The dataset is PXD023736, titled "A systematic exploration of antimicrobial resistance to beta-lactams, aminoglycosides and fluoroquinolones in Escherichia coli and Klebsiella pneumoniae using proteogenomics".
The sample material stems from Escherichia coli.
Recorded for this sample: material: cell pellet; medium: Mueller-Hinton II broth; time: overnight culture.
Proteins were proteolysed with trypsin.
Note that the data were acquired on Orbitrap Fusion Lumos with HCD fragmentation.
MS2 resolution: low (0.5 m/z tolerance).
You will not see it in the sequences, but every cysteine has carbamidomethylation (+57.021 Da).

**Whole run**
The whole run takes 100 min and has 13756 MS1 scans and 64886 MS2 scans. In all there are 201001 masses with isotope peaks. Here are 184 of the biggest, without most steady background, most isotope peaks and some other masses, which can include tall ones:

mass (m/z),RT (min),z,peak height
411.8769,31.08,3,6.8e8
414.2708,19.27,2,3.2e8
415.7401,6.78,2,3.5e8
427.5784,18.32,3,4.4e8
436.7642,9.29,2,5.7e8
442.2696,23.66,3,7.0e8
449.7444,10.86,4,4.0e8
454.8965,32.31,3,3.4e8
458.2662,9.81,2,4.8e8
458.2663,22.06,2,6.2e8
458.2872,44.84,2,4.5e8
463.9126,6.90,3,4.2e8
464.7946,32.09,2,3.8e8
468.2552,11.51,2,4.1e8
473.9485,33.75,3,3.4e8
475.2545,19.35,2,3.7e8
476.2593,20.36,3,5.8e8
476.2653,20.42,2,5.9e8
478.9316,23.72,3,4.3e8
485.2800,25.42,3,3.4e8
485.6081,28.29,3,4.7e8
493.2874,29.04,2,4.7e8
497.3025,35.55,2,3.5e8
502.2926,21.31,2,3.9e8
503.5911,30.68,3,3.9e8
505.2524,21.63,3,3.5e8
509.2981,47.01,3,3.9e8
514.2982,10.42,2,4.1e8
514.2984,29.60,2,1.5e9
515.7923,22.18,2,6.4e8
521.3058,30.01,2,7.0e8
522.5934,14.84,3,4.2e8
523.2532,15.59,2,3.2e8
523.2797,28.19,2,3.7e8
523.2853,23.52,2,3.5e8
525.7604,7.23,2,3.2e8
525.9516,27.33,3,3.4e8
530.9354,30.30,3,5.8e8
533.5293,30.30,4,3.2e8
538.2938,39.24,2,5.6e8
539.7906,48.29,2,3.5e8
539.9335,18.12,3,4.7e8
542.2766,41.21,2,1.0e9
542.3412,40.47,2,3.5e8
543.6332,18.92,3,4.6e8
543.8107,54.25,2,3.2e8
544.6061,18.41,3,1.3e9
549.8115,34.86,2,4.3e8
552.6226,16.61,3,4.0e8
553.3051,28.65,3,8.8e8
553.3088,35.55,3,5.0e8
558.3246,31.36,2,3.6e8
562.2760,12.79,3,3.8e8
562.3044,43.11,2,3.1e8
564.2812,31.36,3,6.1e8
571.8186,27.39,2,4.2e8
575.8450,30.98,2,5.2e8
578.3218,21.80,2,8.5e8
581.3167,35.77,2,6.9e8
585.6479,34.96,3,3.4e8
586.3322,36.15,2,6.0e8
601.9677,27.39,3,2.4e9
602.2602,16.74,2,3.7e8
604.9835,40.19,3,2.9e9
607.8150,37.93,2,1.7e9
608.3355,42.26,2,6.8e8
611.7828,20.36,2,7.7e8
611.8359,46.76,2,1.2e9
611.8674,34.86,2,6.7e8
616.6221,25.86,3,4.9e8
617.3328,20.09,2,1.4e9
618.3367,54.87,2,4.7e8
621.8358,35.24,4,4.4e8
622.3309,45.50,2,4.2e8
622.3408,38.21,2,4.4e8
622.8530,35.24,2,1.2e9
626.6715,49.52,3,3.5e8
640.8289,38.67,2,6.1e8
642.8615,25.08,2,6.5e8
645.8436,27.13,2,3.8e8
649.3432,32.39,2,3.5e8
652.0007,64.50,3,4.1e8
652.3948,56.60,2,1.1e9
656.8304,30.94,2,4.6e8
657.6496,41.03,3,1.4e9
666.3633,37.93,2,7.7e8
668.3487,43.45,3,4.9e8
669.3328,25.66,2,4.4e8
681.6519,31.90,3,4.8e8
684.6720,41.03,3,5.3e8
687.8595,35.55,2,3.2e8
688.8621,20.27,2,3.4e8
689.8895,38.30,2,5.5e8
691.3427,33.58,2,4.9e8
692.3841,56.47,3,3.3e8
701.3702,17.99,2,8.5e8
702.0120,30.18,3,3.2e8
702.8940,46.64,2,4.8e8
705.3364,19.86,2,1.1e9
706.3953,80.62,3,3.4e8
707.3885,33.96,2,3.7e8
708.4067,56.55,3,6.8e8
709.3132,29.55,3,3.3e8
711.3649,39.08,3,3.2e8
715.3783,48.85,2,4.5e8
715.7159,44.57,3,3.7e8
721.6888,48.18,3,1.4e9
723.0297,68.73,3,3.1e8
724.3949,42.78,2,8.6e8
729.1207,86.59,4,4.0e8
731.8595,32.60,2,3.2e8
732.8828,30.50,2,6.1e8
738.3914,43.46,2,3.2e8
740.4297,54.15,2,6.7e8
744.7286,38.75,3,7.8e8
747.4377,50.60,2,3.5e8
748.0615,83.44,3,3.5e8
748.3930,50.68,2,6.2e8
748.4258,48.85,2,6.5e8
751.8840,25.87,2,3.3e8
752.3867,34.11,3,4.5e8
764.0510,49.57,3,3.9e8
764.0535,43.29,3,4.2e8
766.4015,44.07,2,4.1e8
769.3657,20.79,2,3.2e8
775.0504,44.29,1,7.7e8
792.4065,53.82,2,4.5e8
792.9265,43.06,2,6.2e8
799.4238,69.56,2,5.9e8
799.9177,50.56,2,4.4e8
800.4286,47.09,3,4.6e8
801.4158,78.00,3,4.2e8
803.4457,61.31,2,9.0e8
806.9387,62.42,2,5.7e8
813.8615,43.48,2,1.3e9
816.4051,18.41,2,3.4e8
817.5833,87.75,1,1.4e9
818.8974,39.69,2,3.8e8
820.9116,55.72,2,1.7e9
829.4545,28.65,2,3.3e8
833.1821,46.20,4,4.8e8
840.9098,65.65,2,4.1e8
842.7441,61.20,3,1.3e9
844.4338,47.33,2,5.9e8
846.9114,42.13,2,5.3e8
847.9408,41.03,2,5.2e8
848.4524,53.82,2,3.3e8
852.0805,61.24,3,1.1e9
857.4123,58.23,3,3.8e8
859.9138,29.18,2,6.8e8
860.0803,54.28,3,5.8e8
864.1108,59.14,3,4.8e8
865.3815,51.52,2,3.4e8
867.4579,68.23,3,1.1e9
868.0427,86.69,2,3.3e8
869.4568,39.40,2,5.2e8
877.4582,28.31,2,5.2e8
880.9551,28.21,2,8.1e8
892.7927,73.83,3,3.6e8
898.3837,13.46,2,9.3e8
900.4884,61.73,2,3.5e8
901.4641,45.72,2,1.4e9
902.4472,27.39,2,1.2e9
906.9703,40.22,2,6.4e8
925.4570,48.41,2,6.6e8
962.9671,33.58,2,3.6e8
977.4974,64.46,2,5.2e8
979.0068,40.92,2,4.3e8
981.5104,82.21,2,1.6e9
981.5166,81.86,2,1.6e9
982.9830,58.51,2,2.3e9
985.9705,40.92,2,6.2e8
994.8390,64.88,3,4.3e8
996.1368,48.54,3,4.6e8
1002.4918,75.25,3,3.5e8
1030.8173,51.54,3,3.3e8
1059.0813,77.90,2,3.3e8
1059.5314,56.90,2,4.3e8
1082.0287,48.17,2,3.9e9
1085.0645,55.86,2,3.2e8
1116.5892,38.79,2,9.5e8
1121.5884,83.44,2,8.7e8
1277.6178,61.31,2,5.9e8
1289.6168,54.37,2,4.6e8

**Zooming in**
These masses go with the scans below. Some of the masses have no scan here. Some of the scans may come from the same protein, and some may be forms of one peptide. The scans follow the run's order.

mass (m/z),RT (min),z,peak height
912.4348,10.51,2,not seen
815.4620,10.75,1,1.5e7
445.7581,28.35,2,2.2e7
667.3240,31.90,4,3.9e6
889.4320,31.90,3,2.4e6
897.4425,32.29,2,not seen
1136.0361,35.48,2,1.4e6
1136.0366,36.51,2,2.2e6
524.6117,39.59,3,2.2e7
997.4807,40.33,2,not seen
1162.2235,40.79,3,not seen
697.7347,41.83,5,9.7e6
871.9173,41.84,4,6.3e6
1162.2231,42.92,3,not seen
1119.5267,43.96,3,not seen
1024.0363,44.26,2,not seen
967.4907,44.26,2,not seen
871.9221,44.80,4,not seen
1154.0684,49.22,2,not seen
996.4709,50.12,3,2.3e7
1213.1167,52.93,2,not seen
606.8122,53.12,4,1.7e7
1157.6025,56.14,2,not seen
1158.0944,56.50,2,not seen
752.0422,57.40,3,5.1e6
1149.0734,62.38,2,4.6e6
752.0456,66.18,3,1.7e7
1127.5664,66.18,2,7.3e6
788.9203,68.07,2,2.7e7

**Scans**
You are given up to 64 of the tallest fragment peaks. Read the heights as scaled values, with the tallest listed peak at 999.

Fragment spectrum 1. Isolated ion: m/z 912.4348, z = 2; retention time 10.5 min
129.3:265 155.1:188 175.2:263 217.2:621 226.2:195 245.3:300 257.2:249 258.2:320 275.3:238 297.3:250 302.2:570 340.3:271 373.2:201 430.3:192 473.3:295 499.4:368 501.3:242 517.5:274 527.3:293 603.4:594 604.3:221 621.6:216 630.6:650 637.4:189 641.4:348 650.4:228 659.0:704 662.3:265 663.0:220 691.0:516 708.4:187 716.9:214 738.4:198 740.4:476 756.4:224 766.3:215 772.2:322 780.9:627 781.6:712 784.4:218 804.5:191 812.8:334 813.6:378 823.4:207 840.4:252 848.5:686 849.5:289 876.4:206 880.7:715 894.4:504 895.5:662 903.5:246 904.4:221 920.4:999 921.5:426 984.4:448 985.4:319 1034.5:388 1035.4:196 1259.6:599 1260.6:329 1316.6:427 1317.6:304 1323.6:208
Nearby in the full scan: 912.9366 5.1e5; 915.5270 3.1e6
Peak annotations:
- 275.3: y2
- 603.4: y5
- 740.4: y6
- 984.4: y8
- 1323.6: y12
- 662.3: y12²⁺
- 691.0: y13²⁺
- 812.8: y15²⁺
- 848.5: y16²⁺
- 297.3: b4
- 501.3: b6
- 840.4: b10
- 257.2: y2-H2O
- 373.2: y3-NH3
- 637.4: b8-H2O
- 708.4: b9-H2O
- 823.4: b10-NH3
- 473.3: a6
- 129.3: b2 or y1-H2O
- 903.5: parent-H2O²⁺
- 604.3: y5 M+1
- 985.4: y8 M+1
First choice: AGAPFGPGANPM(+15.99)HGRDQK
Reliability: 99%
Source protein: Formate acetyltransferase 1 (pflB, P09373)

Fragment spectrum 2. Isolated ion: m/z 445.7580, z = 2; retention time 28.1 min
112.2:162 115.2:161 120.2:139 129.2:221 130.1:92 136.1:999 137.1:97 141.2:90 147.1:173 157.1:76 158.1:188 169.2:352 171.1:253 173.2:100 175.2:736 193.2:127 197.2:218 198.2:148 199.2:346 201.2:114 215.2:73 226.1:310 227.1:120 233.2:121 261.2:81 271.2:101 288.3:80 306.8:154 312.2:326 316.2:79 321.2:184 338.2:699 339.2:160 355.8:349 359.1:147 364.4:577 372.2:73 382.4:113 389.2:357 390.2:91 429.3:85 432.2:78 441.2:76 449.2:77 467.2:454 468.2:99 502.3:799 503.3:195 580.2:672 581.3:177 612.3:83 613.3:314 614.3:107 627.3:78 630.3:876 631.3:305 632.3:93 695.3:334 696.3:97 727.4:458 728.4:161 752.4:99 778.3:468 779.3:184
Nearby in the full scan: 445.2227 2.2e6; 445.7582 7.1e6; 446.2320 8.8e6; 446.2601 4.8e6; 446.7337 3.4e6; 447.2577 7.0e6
Peak annotations:
- 175.2: y1
- 288.3: y2
- 389.2: y3
- 502.3: y4
- 630.3: y5
- 316.2: y5²⁺
- 727.4: y6
- 364.4: y6²⁺
- 261.2: b2
- 157.1: y1-H2O
- 158.1: y1-NH3
- 233.2: a2
- 390.2: y3 M+1
- 503.3: y4 M+1
- 631.3: y5 M+1
- 728.4: y6 M+1
First choice: YPQLTIR
Reliability: 99%
Source protein: Formate acetyltransferase 1 (pflB, P09373) (or a close relative)

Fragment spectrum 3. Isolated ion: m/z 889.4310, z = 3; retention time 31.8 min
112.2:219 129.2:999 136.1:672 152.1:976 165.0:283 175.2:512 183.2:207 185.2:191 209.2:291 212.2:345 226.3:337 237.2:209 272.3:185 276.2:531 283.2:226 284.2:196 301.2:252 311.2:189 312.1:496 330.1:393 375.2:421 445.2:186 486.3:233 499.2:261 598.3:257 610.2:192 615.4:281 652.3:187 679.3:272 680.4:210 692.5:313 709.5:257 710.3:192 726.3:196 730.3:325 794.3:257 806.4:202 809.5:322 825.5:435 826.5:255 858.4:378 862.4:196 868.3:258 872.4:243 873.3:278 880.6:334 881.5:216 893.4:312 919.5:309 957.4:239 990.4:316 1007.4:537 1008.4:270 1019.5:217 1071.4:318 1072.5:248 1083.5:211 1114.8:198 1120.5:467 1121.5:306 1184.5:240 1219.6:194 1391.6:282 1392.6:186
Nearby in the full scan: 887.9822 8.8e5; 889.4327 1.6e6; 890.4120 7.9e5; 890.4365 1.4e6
Peak annotations:
- 175.2: y1
- 226.3: y3²⁺
- 679.3: y5
- 794.3: y6
- 957.4: y7
- 1071.4: y8
- 1184.5: y9
- 276.2: b2
- 375.2: b3
- 873.3: b8
- 1083.5: b10
- 692.5: b13²⁺
- 726.3: b7-H2O
- 136.1: immonium Y
- 1072.5: y8 M+1
First choice: M(+15.99)QVGPKSEPIKGDVLNYDEVM(+15.99)ER
Reliability: 99%
Source protein: Formate acetyltransferase 1 (pflB, P09373)

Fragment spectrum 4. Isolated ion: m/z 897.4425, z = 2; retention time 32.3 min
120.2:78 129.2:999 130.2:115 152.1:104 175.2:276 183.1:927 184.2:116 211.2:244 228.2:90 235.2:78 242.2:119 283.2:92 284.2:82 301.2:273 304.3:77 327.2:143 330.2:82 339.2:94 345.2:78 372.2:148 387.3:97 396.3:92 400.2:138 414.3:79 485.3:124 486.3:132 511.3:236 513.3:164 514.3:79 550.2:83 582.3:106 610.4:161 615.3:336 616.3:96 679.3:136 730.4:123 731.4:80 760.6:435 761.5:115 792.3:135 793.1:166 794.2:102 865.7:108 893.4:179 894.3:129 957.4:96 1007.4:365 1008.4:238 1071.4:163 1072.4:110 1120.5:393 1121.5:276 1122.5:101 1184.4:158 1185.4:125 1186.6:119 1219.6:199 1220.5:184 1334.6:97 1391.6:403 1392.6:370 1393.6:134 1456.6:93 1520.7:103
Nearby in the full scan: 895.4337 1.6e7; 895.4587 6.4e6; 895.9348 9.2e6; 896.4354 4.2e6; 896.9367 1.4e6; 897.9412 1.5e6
Against scan 3, this peptide measures about 872.40 Da lighter. Shared peaks include that scan's y1, y5, y7, y8 and y9. Moved by the same mass: scan 3's b10 to 211.2 (b2 here).
Peak annotations:
- 175.2: y1
- 304.3: y2
- 550.2: y4
- 679.3: y5
- 957.4: y7
- 1071.4: y8
- 1184.4: y9
- 792.3: y13²⁺
- 211.2: b2
- 339.2: b3
- 396.3: b4
- 511.3: b5
- 610.4: b6
- 183.1: a2
- 582.3: a6
- 1072.4: y8 M+1
- 1185.4: y9 M+1
First choice: PIKGDVLNYDEVM(+15.99)ER
Reliability: 99%
Source protein: Formate acetyltransferase 1 (pflB, P09373)

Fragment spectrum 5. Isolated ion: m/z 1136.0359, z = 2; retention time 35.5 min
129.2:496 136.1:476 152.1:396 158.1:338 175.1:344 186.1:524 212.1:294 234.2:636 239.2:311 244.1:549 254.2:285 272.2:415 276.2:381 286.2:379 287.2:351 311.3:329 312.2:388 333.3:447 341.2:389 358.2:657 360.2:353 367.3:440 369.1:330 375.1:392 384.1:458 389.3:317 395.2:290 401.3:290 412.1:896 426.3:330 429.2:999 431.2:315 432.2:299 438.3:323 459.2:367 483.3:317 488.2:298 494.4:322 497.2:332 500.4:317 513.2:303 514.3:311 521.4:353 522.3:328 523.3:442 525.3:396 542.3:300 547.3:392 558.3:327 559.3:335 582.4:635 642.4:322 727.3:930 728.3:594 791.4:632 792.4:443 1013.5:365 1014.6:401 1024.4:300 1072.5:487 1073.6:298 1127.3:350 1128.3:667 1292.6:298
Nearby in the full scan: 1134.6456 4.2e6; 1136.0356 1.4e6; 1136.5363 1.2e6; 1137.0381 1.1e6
Peak annotations:
- 234.2: y2
- 333.3: y3
- 547.3: y5
- 791.4: y7
- 186.1: b2
- 358.2: b4
- 429.2: b5
- 542.3: b6
- 129.2: y1-H2O
- 341.2: b4-NH3
- 412.1: b5-NH3
- 525.3: b6-NH3
- 158.1: a2
- 401.3: a5
- 1127.3: parent-H2O²⁺
- 136.1: immonium Y
First choice: NAGDAIM(+15.99)QVYDGTKPM(+15.99)DVVSK
Reliability: 99%
Source protein: a variant or close relative of 3'(2'),5'-bisphosphate nucleotidase CysQ (cysQ, Q8XCG6)

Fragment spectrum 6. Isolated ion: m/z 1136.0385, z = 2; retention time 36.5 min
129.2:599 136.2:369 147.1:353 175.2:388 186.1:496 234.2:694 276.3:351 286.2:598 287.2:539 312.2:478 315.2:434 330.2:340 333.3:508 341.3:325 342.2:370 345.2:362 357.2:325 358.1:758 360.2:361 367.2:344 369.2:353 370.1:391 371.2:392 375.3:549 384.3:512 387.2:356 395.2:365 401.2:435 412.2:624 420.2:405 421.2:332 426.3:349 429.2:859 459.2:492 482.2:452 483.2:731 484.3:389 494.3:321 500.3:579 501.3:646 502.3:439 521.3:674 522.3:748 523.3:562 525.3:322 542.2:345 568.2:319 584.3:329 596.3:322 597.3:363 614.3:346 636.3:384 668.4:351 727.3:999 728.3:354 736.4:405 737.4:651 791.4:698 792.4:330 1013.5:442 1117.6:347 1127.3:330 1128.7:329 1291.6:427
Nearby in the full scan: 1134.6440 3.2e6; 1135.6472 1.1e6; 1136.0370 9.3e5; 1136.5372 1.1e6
The same precursor as scan 5. The peaks in common include that scan's b2, b4, b5, b6, y2, y3 and y7.
Peak annotations:
- 147.1: y1
- 234.2: y2
- 333.3: y3
- 791.4: y7
- 186.1: b2
- 358.1: b4
- 429.2: b5
- 542.2: b6
- 525.3: b6-NH3
- 1127.3: parent-H2O²⁺
- 136.2: immonium Y
- 792.4: y7 M+1
First choice: NAGDAIM(+15.99)QVYDGTKPM(+15.99)DVVSK
Reliability: 99%
Source protein: a variant or close relative of 3'(2'),5'-bisphosphate nucleotidase CysQ (cysQ, Q8XCG6)

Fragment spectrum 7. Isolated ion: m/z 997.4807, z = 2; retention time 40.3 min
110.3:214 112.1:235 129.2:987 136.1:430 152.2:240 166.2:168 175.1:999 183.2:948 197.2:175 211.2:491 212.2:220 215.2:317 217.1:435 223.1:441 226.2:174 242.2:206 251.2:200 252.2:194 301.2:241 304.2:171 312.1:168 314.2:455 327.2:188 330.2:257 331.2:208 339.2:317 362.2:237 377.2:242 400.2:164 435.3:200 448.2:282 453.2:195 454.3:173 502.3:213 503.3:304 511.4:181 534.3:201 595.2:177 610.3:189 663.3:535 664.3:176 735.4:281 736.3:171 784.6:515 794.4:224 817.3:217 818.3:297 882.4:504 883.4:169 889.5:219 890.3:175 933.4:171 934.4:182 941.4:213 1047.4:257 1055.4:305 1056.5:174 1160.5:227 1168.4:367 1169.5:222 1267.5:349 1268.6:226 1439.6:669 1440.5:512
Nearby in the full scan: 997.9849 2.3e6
Peak annotations:
- 175.1: y1
- 304.2: y2
- 435.3: y3
- 534.3: y4
- 663.3: y5
- 941.4: y7
- 1055.4: y8
- 1168.4: y9
- 1267.5: y10
- 1439.6: y12
- 784.6: y13²⁺
- 889.5: y15²⁺
- 217.1: b2
- 314.2: b3
- 595.2: b6-NH3
- 136.1: immonium Y
- 664.3: y5 M+1
- 1056.5: y8 M+1
- 1169.5: y9 M+1
- 1268.6: y10 M+1
- 1440.5: y12 M+1
First choice: SEPIKGDVLNYDEVMER
Reliability: 99%
Source protein: Formate acetyltransferase 1 (pflB, P09373)

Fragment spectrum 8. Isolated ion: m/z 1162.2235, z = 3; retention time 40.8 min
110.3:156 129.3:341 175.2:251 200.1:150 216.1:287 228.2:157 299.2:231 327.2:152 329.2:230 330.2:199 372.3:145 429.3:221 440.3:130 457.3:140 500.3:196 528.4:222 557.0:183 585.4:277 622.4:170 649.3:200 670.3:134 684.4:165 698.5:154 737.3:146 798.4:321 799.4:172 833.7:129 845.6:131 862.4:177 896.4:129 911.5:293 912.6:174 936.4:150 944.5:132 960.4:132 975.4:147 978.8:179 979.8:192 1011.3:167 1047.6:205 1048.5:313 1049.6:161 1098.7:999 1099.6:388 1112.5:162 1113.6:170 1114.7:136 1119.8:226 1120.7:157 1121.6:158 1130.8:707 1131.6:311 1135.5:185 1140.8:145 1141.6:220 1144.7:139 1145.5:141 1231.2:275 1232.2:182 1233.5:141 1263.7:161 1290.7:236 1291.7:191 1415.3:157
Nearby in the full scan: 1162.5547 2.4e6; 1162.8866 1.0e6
Peak annotations:
- 175.2: y1
- 649.3: y5
- 862.4: y7
- 975.4: y8
- 1112.5: y9
- 557.0: y9²⁺
- 1119.8: y30³⁺
- 457.3: b4
- 528.4: b5
- 585.4: b6
- 698.5: b7
- 845.6: b8
- 960.4: b9
- 327.2: b3-NH3
- 440.3: b4-NH3
- 429.3: a4
- 500.3: a5 or b10-H2O²⁺
- 110.3: immonium H
First choice: KTNLAGLM(+15.99)DGYFHHEASIEGGQHLNVNVM(+15.99)NR
Reliability: 90%
Source protein: Formate acetyltransferase 1 (pflB, P09373)

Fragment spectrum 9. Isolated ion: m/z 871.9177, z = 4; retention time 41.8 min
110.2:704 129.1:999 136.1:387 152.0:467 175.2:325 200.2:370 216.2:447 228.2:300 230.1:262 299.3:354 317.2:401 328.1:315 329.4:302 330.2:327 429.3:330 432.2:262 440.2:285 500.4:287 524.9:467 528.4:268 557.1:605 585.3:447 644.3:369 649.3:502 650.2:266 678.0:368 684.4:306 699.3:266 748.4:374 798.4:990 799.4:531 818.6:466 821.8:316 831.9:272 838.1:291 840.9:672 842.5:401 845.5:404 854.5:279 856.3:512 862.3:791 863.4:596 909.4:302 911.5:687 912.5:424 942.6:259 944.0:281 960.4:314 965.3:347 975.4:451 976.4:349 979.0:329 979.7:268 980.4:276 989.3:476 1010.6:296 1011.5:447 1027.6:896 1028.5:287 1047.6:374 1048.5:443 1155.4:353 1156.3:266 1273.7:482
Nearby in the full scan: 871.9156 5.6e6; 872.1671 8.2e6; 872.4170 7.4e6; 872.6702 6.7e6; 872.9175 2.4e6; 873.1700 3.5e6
The same neutral mass as scan 8, in a different charge state. Recurring here: scan 8's b5, b6, b8, b9, y1, y5, y7 and y8.
Peak annotations:
- 175.2: y1
- 649.3: y5
- 748.4: y6
- 862.3: y7
- 975.4: y8
- 678.0: y12²⁺
- 842.5: y15²⁺
- 942.6: y17²⁺
- 1011.5: y18²⁺
- 230.1: b2
- 528.4: b5
- 585.3: b6
- 845.5: b8
- 960.4: b9
- 440.2: b4-NH3
- 500.4: a5 or b10-H2O²⁺
- 110.2: immonium H
- 136.1: immonium Y
- 650.2: y5 M+1
- 976.4: y8 M+1
First choice: KTNLAGLM(+15.99)DGYFHHEASIEGGQHLNVNVM(+15.99)NR
Reliability: 99%
Source protein: Formate acetyltransferase 1 (pflB, P09373)

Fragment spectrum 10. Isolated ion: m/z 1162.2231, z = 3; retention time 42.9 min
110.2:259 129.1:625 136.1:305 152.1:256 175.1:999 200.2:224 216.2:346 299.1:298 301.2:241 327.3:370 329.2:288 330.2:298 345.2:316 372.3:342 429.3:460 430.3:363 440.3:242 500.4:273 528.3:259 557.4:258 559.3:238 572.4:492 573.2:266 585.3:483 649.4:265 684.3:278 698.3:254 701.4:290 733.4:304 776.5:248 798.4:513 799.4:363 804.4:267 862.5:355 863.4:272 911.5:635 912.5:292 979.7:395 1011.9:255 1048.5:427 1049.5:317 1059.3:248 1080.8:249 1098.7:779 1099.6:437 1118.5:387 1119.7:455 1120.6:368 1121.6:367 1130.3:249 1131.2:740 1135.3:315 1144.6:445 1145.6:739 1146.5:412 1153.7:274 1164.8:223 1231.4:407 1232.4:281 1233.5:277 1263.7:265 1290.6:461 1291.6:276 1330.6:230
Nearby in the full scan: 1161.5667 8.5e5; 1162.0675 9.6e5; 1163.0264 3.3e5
Same precursor as scan 8, but 2 min later. Shared peaks include scan 8's b5, b6, b7, y1, y5, y7 and y30³⁺.
Peak annotations:
- 175.1: y1
- 649.4: y5
- 862.5: y7
- 1119.7: y30³⁺
- 528.3: b5
- 585.3: b6
- 698.3: b7
- 440.3: b4-NH3
- 500.4: a5 or b10-H2O²⁺
- 110.2: immonium H
- 136.1: immonium Y
First choice: KTNLAGLM(+15.99)DGYFHHEASIEGGQHLNVNVM(+15.99)NR
Reliability: 60%
Next best: anything else 40%
Source protein: Formate acetyltransferase 1 (pflB, P09373), if the peptide is right

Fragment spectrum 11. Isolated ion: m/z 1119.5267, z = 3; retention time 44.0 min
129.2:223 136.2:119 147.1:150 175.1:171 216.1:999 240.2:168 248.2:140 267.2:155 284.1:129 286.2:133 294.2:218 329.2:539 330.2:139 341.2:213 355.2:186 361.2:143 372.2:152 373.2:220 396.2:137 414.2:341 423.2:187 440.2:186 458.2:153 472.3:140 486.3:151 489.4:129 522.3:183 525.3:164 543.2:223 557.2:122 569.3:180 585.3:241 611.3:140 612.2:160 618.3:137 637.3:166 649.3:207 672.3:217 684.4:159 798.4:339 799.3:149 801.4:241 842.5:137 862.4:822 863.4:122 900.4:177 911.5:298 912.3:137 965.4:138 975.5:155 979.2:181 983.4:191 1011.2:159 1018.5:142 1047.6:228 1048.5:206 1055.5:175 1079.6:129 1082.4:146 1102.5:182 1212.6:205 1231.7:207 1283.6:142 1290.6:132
Relative to scan 9, this peptide measures about 128.08 Da lighter. The peaks in common include that scan's y1, y5, y7, y8 and y18²⁺.
Peak annotations:
- 175.1: y1
- 649.3: y5
- 862.4: y7
- 975.5: y8
- 1011.2: y18²⁺
- 1079.6: y19²⁺
- 216.1: b2
- 329.2: b3
- 440.2: b5-NH3
- 842.5: y15²⁺ or y22³⁺
- 136.2: immonium Y
- 863.4: y7 M+1
First choice: TNLAGLM(+15.99)DGYFHHEASIEGGQHLNVNVM(+15.99)NR
Reliability: 90%
Source protein: Formate acetyltransferase 1 (pflB, P09373)

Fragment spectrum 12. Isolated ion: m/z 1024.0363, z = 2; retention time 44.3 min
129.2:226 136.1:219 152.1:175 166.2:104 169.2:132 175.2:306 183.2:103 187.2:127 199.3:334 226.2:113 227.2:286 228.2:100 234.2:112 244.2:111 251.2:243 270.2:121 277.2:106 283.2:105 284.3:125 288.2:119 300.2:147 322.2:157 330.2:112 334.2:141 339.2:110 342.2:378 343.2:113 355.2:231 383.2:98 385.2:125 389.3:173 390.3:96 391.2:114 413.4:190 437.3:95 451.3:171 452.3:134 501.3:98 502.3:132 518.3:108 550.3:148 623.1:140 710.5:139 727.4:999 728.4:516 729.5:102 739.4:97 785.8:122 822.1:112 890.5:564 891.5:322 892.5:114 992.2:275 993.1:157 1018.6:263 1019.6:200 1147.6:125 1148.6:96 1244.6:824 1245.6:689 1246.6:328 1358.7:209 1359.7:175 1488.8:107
Relative to scan 2, the neutral mass is about 1156.56 Da heavier. The peaks in common include that scan's y1, y2, y3, y4 and y6.
Peak annotations:
- 175.2: y1
- 288.2: y2
- 389.3: y3
- 502.3: y4
- 727.4: y6
- 890.5: y7
- 1018.6: y8
- 1147.6: y9
- 1244.6: y10
- 623.1: y10²⁺
- 1358.7: y11
- 227.2: b2
- 342.2: b3
- 413.4: b4
- 270.2: y2-H2O
- 710.5: y6-NH3
- 199.3: a2
- 385.2: a4
- 136.1: immonium Y
- 728.4: y6 M+1
- 891.5: y7 M+1
- 1019.6: y8 M+1
- 1148.6: y9 M+1
- 1245.6: y10 M+1
- 1359.7: y11 M+1
First choice: LLDAM(+15.99)ENPEKYPQLTIR
Reliability: 99%
Source protein: Formate acetyltransferase 1 (pflB, P09373)

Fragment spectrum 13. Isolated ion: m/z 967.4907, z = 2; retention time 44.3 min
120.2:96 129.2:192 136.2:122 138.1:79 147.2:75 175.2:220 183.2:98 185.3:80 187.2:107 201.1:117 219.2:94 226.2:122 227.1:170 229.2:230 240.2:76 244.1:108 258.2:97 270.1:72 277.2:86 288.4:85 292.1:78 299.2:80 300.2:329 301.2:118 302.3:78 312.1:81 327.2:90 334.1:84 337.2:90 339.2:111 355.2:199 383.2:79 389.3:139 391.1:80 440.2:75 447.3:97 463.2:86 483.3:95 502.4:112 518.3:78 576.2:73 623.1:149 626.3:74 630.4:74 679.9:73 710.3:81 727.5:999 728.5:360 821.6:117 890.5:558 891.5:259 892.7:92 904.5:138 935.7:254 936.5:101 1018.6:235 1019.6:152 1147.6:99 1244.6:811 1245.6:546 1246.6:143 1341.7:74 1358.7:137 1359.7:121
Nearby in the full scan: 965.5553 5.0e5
Compared with scan 12, the neutral mass is about 113.09 Da lighter. Shared peaks include scan 12's y4, y6, y7, y8, y9, y10, y10²⁺ and y11. Shifted by that mass: scan 12's b3 to 229.2 (b2 here), b4 to 300.2 (b3 here).
Peak annotations:
- 175.2: y1
- 288.4: y2
- 389.3: y3
- 502.4: y4
- 630.4: y5
- 727.5: y6
- 890.5: y7
- 1018.6: y8
- 1147.6: y9
- 1244.6: y10
- 623.1: y10²⁺
- 1358.7: y11
- 679.9: y11²⁺
- 229.2: b2
- 300.2: b3
- 447.3: b4
- 576.2: b5
- 270.1: y2-H2O
- 710.3: y6-NH3
- 1341.7: y11-NH3
- 201.1: a2
- 136.2: immonium Y
- 728.5: y6 M+1
- 891.5: y7 M+1
- 1019.6: y8 M+1
- 1245.6: y10 M+1
- 1359.7: y11 M+1
First choice: LDAM(+15.99)ENPEKYPQLTIR
Reliability: 99%
Source protein: Formate acetyltransferase 1 (pflB, P09373)

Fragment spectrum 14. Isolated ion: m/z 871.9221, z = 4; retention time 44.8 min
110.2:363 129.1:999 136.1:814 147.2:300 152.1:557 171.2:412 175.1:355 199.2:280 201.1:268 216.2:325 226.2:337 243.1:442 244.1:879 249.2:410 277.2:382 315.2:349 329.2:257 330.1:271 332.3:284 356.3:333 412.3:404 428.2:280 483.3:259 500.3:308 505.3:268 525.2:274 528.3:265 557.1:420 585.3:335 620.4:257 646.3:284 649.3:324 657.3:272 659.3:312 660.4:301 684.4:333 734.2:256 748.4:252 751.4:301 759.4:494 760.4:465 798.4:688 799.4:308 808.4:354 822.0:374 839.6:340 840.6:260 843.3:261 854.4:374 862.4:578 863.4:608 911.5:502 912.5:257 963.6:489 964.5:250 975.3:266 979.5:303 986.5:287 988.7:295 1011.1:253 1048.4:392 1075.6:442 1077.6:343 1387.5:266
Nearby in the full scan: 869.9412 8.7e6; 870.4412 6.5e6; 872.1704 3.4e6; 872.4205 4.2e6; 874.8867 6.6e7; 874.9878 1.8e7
Same neutral mass as scan 8, at another charge, but 4 min later. Shared peaks include scan 8's b5, b6, y1, y5, y7 and y8.
Peak annotations:
- 175.1: y1
- 649.3: y5
- 748.4: y6
- 862.4: y7
- 975.3: y8
- 1011.1: y18²⁺
- 986.5: y26³⁺
- 528.3: b5
- 585.3: b6
- 110.2: immonium H
- 136.1: immonium Y
First choice: KTNLAGLM(+15.99)DGYFHHEASIEGGQHLNVNVM(+15.99)NR
Reliability: 90%
Source protein: Formate acetyltransferase 1 (pflB, P09373)

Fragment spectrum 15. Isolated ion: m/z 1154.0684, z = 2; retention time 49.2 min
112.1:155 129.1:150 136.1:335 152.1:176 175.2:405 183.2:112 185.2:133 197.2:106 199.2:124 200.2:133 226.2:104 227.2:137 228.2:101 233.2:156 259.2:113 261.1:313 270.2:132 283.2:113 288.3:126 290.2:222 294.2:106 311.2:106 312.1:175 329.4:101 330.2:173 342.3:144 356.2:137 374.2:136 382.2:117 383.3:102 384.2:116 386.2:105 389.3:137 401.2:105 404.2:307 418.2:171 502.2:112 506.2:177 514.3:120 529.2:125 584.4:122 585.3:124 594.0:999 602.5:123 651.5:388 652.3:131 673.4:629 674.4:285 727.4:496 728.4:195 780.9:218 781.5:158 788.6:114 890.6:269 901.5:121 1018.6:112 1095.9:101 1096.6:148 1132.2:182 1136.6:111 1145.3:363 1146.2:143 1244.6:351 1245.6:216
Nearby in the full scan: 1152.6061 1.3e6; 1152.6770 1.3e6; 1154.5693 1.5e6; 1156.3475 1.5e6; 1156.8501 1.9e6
Compared with scan 12, the neutral mass is about 260.06 Da heavier. Shared peaks include that scan's y1, y2, y3, y4, y6, y7, y8 and y10. Shifted by that mass: that scan's b3 to 602.5 (b5 here), b4 to 673.4 (b6 here).
Peak annotations:
- 175.2: y1
- 288.3: y2
- 389.3: y3
- 502.2: y4
- 727.4: y6
- 890.6: y7
- 1018.6: y8
- 1244.6: y10
- 261.1: b2
- 374.2: b3
- 602.5: b5
- 673.4: b6
- 270.2: y2-H2O
- 356.2: b3-H2O
- 584.4: b5-H2O
- 233.2: a2
- 1145.3: parent-H2O²⁺
- 136.1: immonium Y
- 674.4: b6 M+1
- 728.4: y6 M+1
- 1245.6: y10 M+1
First choice: EMLLDAM(+15.99)ENPEKYPQLTIR
Reliability: 99%
Source protein: Formate acetyltransferase 1 (pflB, P09373)

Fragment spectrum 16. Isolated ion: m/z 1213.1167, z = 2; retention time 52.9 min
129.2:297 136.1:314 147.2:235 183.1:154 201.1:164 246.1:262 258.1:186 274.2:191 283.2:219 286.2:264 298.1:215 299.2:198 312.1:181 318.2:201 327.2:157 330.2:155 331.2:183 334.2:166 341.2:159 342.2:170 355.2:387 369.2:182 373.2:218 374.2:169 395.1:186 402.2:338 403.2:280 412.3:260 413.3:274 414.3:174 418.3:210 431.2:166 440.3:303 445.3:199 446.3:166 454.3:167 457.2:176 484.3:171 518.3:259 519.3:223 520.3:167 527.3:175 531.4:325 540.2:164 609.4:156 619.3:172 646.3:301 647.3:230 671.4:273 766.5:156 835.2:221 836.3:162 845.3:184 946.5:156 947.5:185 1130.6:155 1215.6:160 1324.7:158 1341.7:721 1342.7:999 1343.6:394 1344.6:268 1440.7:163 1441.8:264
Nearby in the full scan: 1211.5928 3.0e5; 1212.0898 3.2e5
Peak annotations:
- 147.2: y1
- 402.2: y3
- 531.4: y4
- 646.3: y5
- 946.5: y8
- 1130.6: y10
- 1342.7: y12
- 1441.8: y13
- 286.2: b3
- 373.2: b4
- 355.2: b4-H2O
- 518.3: b5-H2O
- 619.3: b6-H2O
- 258.1: a3
- 609.4: a6
- 136.1: immonium Y
- 1343.6: y12 M+1
First choice: DGISYTFSIVPN(+0.98)ALGKDDEVRK
Reliability: 55%
Next best: DGISYTFSIVPNALGKDDEVRK selected as M+1 25%; anything else 20%
Either deamidation, or the instrument picked a heavier isotope.
Source protein: Formate acetyltransferase 1 (pflB, P09373), if the peptide is right

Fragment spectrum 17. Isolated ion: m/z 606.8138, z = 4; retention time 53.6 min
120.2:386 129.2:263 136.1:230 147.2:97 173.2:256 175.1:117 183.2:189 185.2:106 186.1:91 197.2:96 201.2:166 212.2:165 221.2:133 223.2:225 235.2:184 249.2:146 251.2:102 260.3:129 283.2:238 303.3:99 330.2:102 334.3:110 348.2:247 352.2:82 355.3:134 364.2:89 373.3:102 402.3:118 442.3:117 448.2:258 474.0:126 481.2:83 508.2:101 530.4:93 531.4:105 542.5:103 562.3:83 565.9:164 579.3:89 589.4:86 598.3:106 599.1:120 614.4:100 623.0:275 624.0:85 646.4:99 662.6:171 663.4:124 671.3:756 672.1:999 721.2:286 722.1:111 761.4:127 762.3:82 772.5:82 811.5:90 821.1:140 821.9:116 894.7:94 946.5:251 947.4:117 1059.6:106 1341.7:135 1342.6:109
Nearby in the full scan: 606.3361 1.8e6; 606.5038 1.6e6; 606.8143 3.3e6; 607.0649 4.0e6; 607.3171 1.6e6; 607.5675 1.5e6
Peak annotations:
- 147.2: y1
- 303.3: y2
- 402.3: y3
- 531.4: y4
- 646.4: y5
- 761.4: y6
- 946.5: y8
- 474.0: y8²⁺
- 1059.6: y9
- 530.4: y9²⁺
- 565.9: y10²⁺
- 623.0: y11²⁺
- 1341.7: y12
- 671.3: y12²⁺
- 448.2: y12³⁺
- 721.2: y13²⁺
- 481.2: y13³⁺
- 821.1: y15²⁺
- 894.7: y16²⁺
- 173.2: b2
- 373.3: b4
- 508.2: a5
- 120.2: immonium F
- 136.1: immonium Y
- 1342.6: y12 M+1
First choice: DGISYTFSIVPNALGKDDEVRK
Reliability: 99%
Source protein: Formate acetyltransferase 1 (pflB, P09373)

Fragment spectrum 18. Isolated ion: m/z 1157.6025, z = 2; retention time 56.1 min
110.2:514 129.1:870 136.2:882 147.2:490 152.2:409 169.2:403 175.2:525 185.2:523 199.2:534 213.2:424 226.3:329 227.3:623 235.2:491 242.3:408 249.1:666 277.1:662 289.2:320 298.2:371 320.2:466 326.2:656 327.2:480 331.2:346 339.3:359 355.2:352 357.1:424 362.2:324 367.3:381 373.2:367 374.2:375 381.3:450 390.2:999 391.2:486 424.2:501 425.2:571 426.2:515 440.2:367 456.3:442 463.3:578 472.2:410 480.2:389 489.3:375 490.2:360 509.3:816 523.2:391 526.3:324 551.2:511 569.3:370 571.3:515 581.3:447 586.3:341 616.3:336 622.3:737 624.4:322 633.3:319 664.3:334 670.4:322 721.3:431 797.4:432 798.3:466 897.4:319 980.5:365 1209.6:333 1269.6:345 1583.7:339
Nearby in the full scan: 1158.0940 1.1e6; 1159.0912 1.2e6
Peak annotations:
- 147.2: y1
- 381.3: y3
- 509.3: y4
- 622.3: y5
- 980.5: y9
- 249.1: b2
- 320.2: b3
- 480.2: b4
- 721.3: b7
- 129.1: y1-H2O
- 136.2: immonium Y
First choice: TM(+15.99)ACGIAGLSVAADSLSAIKYAK
Reliability: 90%
Source protein: Formate acetyltransferase 1 (pflB, P09373)

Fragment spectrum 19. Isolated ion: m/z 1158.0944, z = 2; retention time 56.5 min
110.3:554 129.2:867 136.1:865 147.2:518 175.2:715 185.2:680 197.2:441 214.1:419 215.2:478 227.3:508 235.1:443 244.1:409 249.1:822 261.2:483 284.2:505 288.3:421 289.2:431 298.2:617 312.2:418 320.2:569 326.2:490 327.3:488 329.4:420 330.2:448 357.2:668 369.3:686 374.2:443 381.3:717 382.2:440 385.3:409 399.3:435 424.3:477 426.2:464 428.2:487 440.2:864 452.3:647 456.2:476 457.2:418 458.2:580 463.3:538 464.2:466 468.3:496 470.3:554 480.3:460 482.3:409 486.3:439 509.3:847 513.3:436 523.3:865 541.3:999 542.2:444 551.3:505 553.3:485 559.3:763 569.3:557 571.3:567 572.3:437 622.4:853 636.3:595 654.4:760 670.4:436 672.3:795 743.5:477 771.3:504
Peak annotations:
- 147.2: y1
- 381.3: y3
- 509.3: y4
- 622.4: y5
- 249.1: b2
- 320.2: b3
- 480.3: b4
- 129.2: y1-H2O
- 136.1: immonium Y
First choice: TM(+15.99)ACGIAGLSVAADSLSAIKYAK selected as M+1
Reliability: 40%
Next best: anything else 60%
Source protein: Formate acetyltransferase 1 (pflB, P09373), if the peptide is right

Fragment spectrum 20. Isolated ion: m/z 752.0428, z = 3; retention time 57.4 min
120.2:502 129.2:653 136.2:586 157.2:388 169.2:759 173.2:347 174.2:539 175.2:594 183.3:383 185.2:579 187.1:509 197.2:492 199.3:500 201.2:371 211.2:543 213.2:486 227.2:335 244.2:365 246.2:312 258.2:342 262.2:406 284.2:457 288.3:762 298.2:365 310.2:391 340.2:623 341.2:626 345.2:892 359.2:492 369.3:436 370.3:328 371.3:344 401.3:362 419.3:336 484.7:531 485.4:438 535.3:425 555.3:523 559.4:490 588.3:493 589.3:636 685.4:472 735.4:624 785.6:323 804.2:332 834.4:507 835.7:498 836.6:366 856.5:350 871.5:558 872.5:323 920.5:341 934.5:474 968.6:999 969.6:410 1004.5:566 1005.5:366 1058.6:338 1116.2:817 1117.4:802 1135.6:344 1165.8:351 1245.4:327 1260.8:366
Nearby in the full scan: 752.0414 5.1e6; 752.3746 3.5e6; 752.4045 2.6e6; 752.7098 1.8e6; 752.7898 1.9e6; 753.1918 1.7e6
Peak annotations:
- 175.2: y1
- 288.3: y2
- 345.2: y3
- 920.5: y8
- 785.6: y15²⁺
- 187.1: b2
- 685.4: b7
- 157.2: y1-H2O
First choice: ADNSPVTAADIAAHTVIM(+15.99)DGLR
Reliability: 90%
Source protein: 3'(2'),5'-bisphosphate nucleotidase CysQ (cysQ, Q8XCG6)

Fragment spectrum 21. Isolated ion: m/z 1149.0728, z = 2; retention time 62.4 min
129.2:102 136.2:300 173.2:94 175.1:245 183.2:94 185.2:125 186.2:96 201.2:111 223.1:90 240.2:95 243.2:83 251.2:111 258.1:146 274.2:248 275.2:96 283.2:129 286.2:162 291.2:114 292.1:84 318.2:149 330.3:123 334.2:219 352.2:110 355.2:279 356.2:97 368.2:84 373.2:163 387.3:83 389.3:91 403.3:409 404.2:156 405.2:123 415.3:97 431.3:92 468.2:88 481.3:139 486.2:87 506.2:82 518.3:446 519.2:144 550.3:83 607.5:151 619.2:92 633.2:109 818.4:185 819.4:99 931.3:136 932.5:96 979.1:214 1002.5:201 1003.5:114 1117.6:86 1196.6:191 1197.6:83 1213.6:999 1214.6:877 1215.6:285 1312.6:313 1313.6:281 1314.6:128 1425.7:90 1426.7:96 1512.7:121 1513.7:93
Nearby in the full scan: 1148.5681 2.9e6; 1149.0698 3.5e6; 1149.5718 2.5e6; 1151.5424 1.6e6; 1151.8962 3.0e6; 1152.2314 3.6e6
Peak annotations:
- 175.1: y1
- 274.2: y2
- 403.3: y3
- 518.3: y4
- 633.2: y5
- 818.4: y7
- 1002.5: y9
- 1117.6: y10
- 1426.7: y13
- 173.2: b2
- 286.2: b3
- 373.2: b4
- 1196.6: y11-H2O
- 355.2: b4-H2O
- 619.2: b6-H2O
- 258.1: a3
- 136.2: immonium Y
- 356.2: b4-H2O M+1
- 404.2: y3 M+1
- 519.2: y4 M+1
- 819.4: y7 M+1
- 1003.5: y9 M+1
First choice: DGISYTFSIVPN(+0.98)ALGKDDEVR
Reliability: 80%
Next best: DGISYTFSIVPNALGKDDEVR selected as M+1 10%
Either deamidation, or the instrument picked a heavier isotope.
Source protein: Formate acetyltransferase 1 (pflB, P09373)

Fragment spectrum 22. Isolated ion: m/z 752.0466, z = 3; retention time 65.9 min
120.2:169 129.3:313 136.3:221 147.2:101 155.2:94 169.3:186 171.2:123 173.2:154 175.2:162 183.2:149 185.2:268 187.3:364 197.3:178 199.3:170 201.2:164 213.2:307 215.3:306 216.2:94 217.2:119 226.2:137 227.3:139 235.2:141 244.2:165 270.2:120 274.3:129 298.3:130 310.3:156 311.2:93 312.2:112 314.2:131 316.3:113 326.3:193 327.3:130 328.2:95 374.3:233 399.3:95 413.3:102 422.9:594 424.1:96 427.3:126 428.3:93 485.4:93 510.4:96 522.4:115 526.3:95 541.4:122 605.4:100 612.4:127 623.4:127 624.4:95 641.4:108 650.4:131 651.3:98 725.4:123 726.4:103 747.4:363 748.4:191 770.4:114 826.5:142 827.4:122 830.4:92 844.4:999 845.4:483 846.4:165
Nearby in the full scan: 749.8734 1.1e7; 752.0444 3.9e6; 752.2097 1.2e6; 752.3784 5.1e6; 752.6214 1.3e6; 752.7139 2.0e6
Peak annotations:
- 175.2: y1
- 274.3: y2
- 650.4: y5
- 747.4: y6
- 844.4: y7
- 422.9: y7²⁺
- 215.3: b2
- 316.3: b3
- 413.3: b4
- 641.4: b6
- 826.5: y7-H2O
- 298.3: b3-H2O
- 623.4: b6-H2O
- 187.3: a2
- 510.4: b5-H2O or b10-H2O²⁺
- 748.4: y6 M+1
- 845.4: y7 M+1
First choice: TLTPDIPVLSEEDPPGW(+3.99)EVR
Reliability: 40%
Next best: anything else 60%
Source protein: 3'(2'),5'-bisphosphate nucleotidase CysQ (cysQ, Q8XCG6), if the peptide is right

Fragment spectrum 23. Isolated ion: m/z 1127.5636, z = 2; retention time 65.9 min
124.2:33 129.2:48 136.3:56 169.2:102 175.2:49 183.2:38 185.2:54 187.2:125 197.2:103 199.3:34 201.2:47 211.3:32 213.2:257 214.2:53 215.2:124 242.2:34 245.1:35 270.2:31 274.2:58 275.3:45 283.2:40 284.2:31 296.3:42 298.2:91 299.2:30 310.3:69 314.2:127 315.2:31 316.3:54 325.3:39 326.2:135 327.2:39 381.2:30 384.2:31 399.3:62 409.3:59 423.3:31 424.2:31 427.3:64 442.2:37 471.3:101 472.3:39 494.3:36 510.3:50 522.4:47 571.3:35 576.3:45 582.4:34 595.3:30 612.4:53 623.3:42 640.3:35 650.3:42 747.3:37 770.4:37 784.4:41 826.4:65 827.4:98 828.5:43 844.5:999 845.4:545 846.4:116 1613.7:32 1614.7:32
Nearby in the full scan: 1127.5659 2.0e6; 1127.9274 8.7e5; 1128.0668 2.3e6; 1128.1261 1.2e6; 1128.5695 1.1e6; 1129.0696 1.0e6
Peak annotations:
- 175.2: y1
- 274.2: y2
- 650.3: y5
- 747.3: y6
- 844.5: y7
- 1613.7: y14
- 215.2: b2
- 316.3: b3
- 576.3: y4-NH3
- 826.4: y7-H2O
- 827.4: y7-NH3
- 197.2: b2-H2O
- 298.2: b3-H2O
- 510.3: b5-H2O
- 623.3: b6-H2O
- 187.2: a2
- 828.5: y7-NH3 M+1
- 845.4: y7 M+1
- 1614.7: y14 M+1
First choice: TLTPDIPVLSEEDPPGW(+3.99)EVR
Reliability: 40%
Next best: anything else 60%
Source protein: 3'(2'),5'-bisphosphate nucleotidase CysQ (cysQ, Q8XCG6), if the peptide is right

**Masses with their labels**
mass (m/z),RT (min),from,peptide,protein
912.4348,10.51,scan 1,AGAPFGPGANPM(+15.99)HGRDQK,pflB
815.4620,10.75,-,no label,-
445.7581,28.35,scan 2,YPQLTIR,pflB (or a close relative)
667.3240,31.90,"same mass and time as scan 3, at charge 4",M(+15.99)QVGPKSEPIKGDVLNYDEVM(+15.99)ER,pflB
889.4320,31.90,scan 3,M(+15.99)QVGPKSEPIKGDVLNYDEVM(+15.99)ER,pflB
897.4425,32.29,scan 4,PIKGDVLNYDEVM(+15.99)ER,pflB
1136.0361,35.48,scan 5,NAGDAIM(+15.99)QVYDGTKPM(+15.99)DVVSK,a variant or close relative of cysQ
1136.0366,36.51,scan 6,NAGDAIM(+15.99)QVYDGTKPM(+15.99)DVVSK,a variant or close relative of cysQ
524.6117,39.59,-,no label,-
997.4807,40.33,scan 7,SEPIKGDVLNYDEVMER,pflB
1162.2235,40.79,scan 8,KTNLAGLM(+15.99)DGYFHHEASIEGGQHLNVNVM(+15.99)NR,pflB
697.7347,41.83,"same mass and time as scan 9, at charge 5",KTNLAGLM(+15.99)DGYFHHEASIEGGQHLNVNVM(+15.99)NR,pflB
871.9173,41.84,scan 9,KTNLAGLM(+15.99)DGYFHHEASIEGGQHLNVNVM(+15.99)NR,pflB
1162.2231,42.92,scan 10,KTNLAGLM(+15.99)DGYFHHEASIEGGQHLNVNVM(+15.99)NR (uncertain),"pflB, if the peptide is right"
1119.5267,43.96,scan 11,TNLAGLM(+15.99)DGYFHHEASIEGGQHLNVNVM(+15.99)NR,pflB
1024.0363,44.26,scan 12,LLDAM(+15.99)ENPEKYPQLTIR,pflB
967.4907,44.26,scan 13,LDAM(+15.99)ENPEKYPQLTIR,pflB
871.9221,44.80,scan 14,KTNLAGLM(+15.99)DGYFHHEASIEGGQHLNVNVM(+15.99)NR,pflB
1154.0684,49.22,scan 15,EMLLDAM(+15.99)ENPEKYPQLTIR,pflB
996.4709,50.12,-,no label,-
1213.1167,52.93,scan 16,DGISYTFSIVPN(+0.98)ALGKDDEVRK (uncertain),"pflB, if the peptide is right"
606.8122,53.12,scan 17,DGISYTFSIVPNALGKDDEVRK,pflB
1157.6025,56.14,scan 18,TM(+15.99)ACGIAGLSVAADSLSAIKYAK,pflB
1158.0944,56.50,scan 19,TM(+15.99)ACGIAGLSVAADSLSAIKYAK selected as M+1 (only a guess),"pflB, if the peptide is right"
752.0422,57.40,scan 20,ADNSPVTAADIAAHTVIM(+15.99)DGLR,cysQ
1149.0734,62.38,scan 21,DGISYTFSIVPN(+0.98)ALGKDDEVR (uncertain),pflB
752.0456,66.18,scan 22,TLTPDIPVLSEEDPPGW(+3.99)EVR (only a guess),"cysQ, if the peptide is right"
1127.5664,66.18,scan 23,TLTPDIPVLSEEDPPGW(+3.99)EVR (only a guess),"cysQ, if the peptide is right"
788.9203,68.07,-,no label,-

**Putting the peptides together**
- Scans 1, 2, 3, 4, 7, 8, 9, 11, 12, 13, 14, 15, 17, 18 and 21: 13 peptides of Formate acetyltransferase 1 (pflB, P09373). These scans cover residues 457-479, 522-544, 626-643 and 662-732 of its 760 residues. 1 of the peptides could also come from a close relative. Scans 10, 16 and 19 may belong here too.
- Scans 5, 6 and 20: 2 peptides of 3'(2'),5'-bisphosphate nucleotidase CysQ (cysQ, Q8XCG6) or of its close relatives. Scans 22 and 23 may belong here too.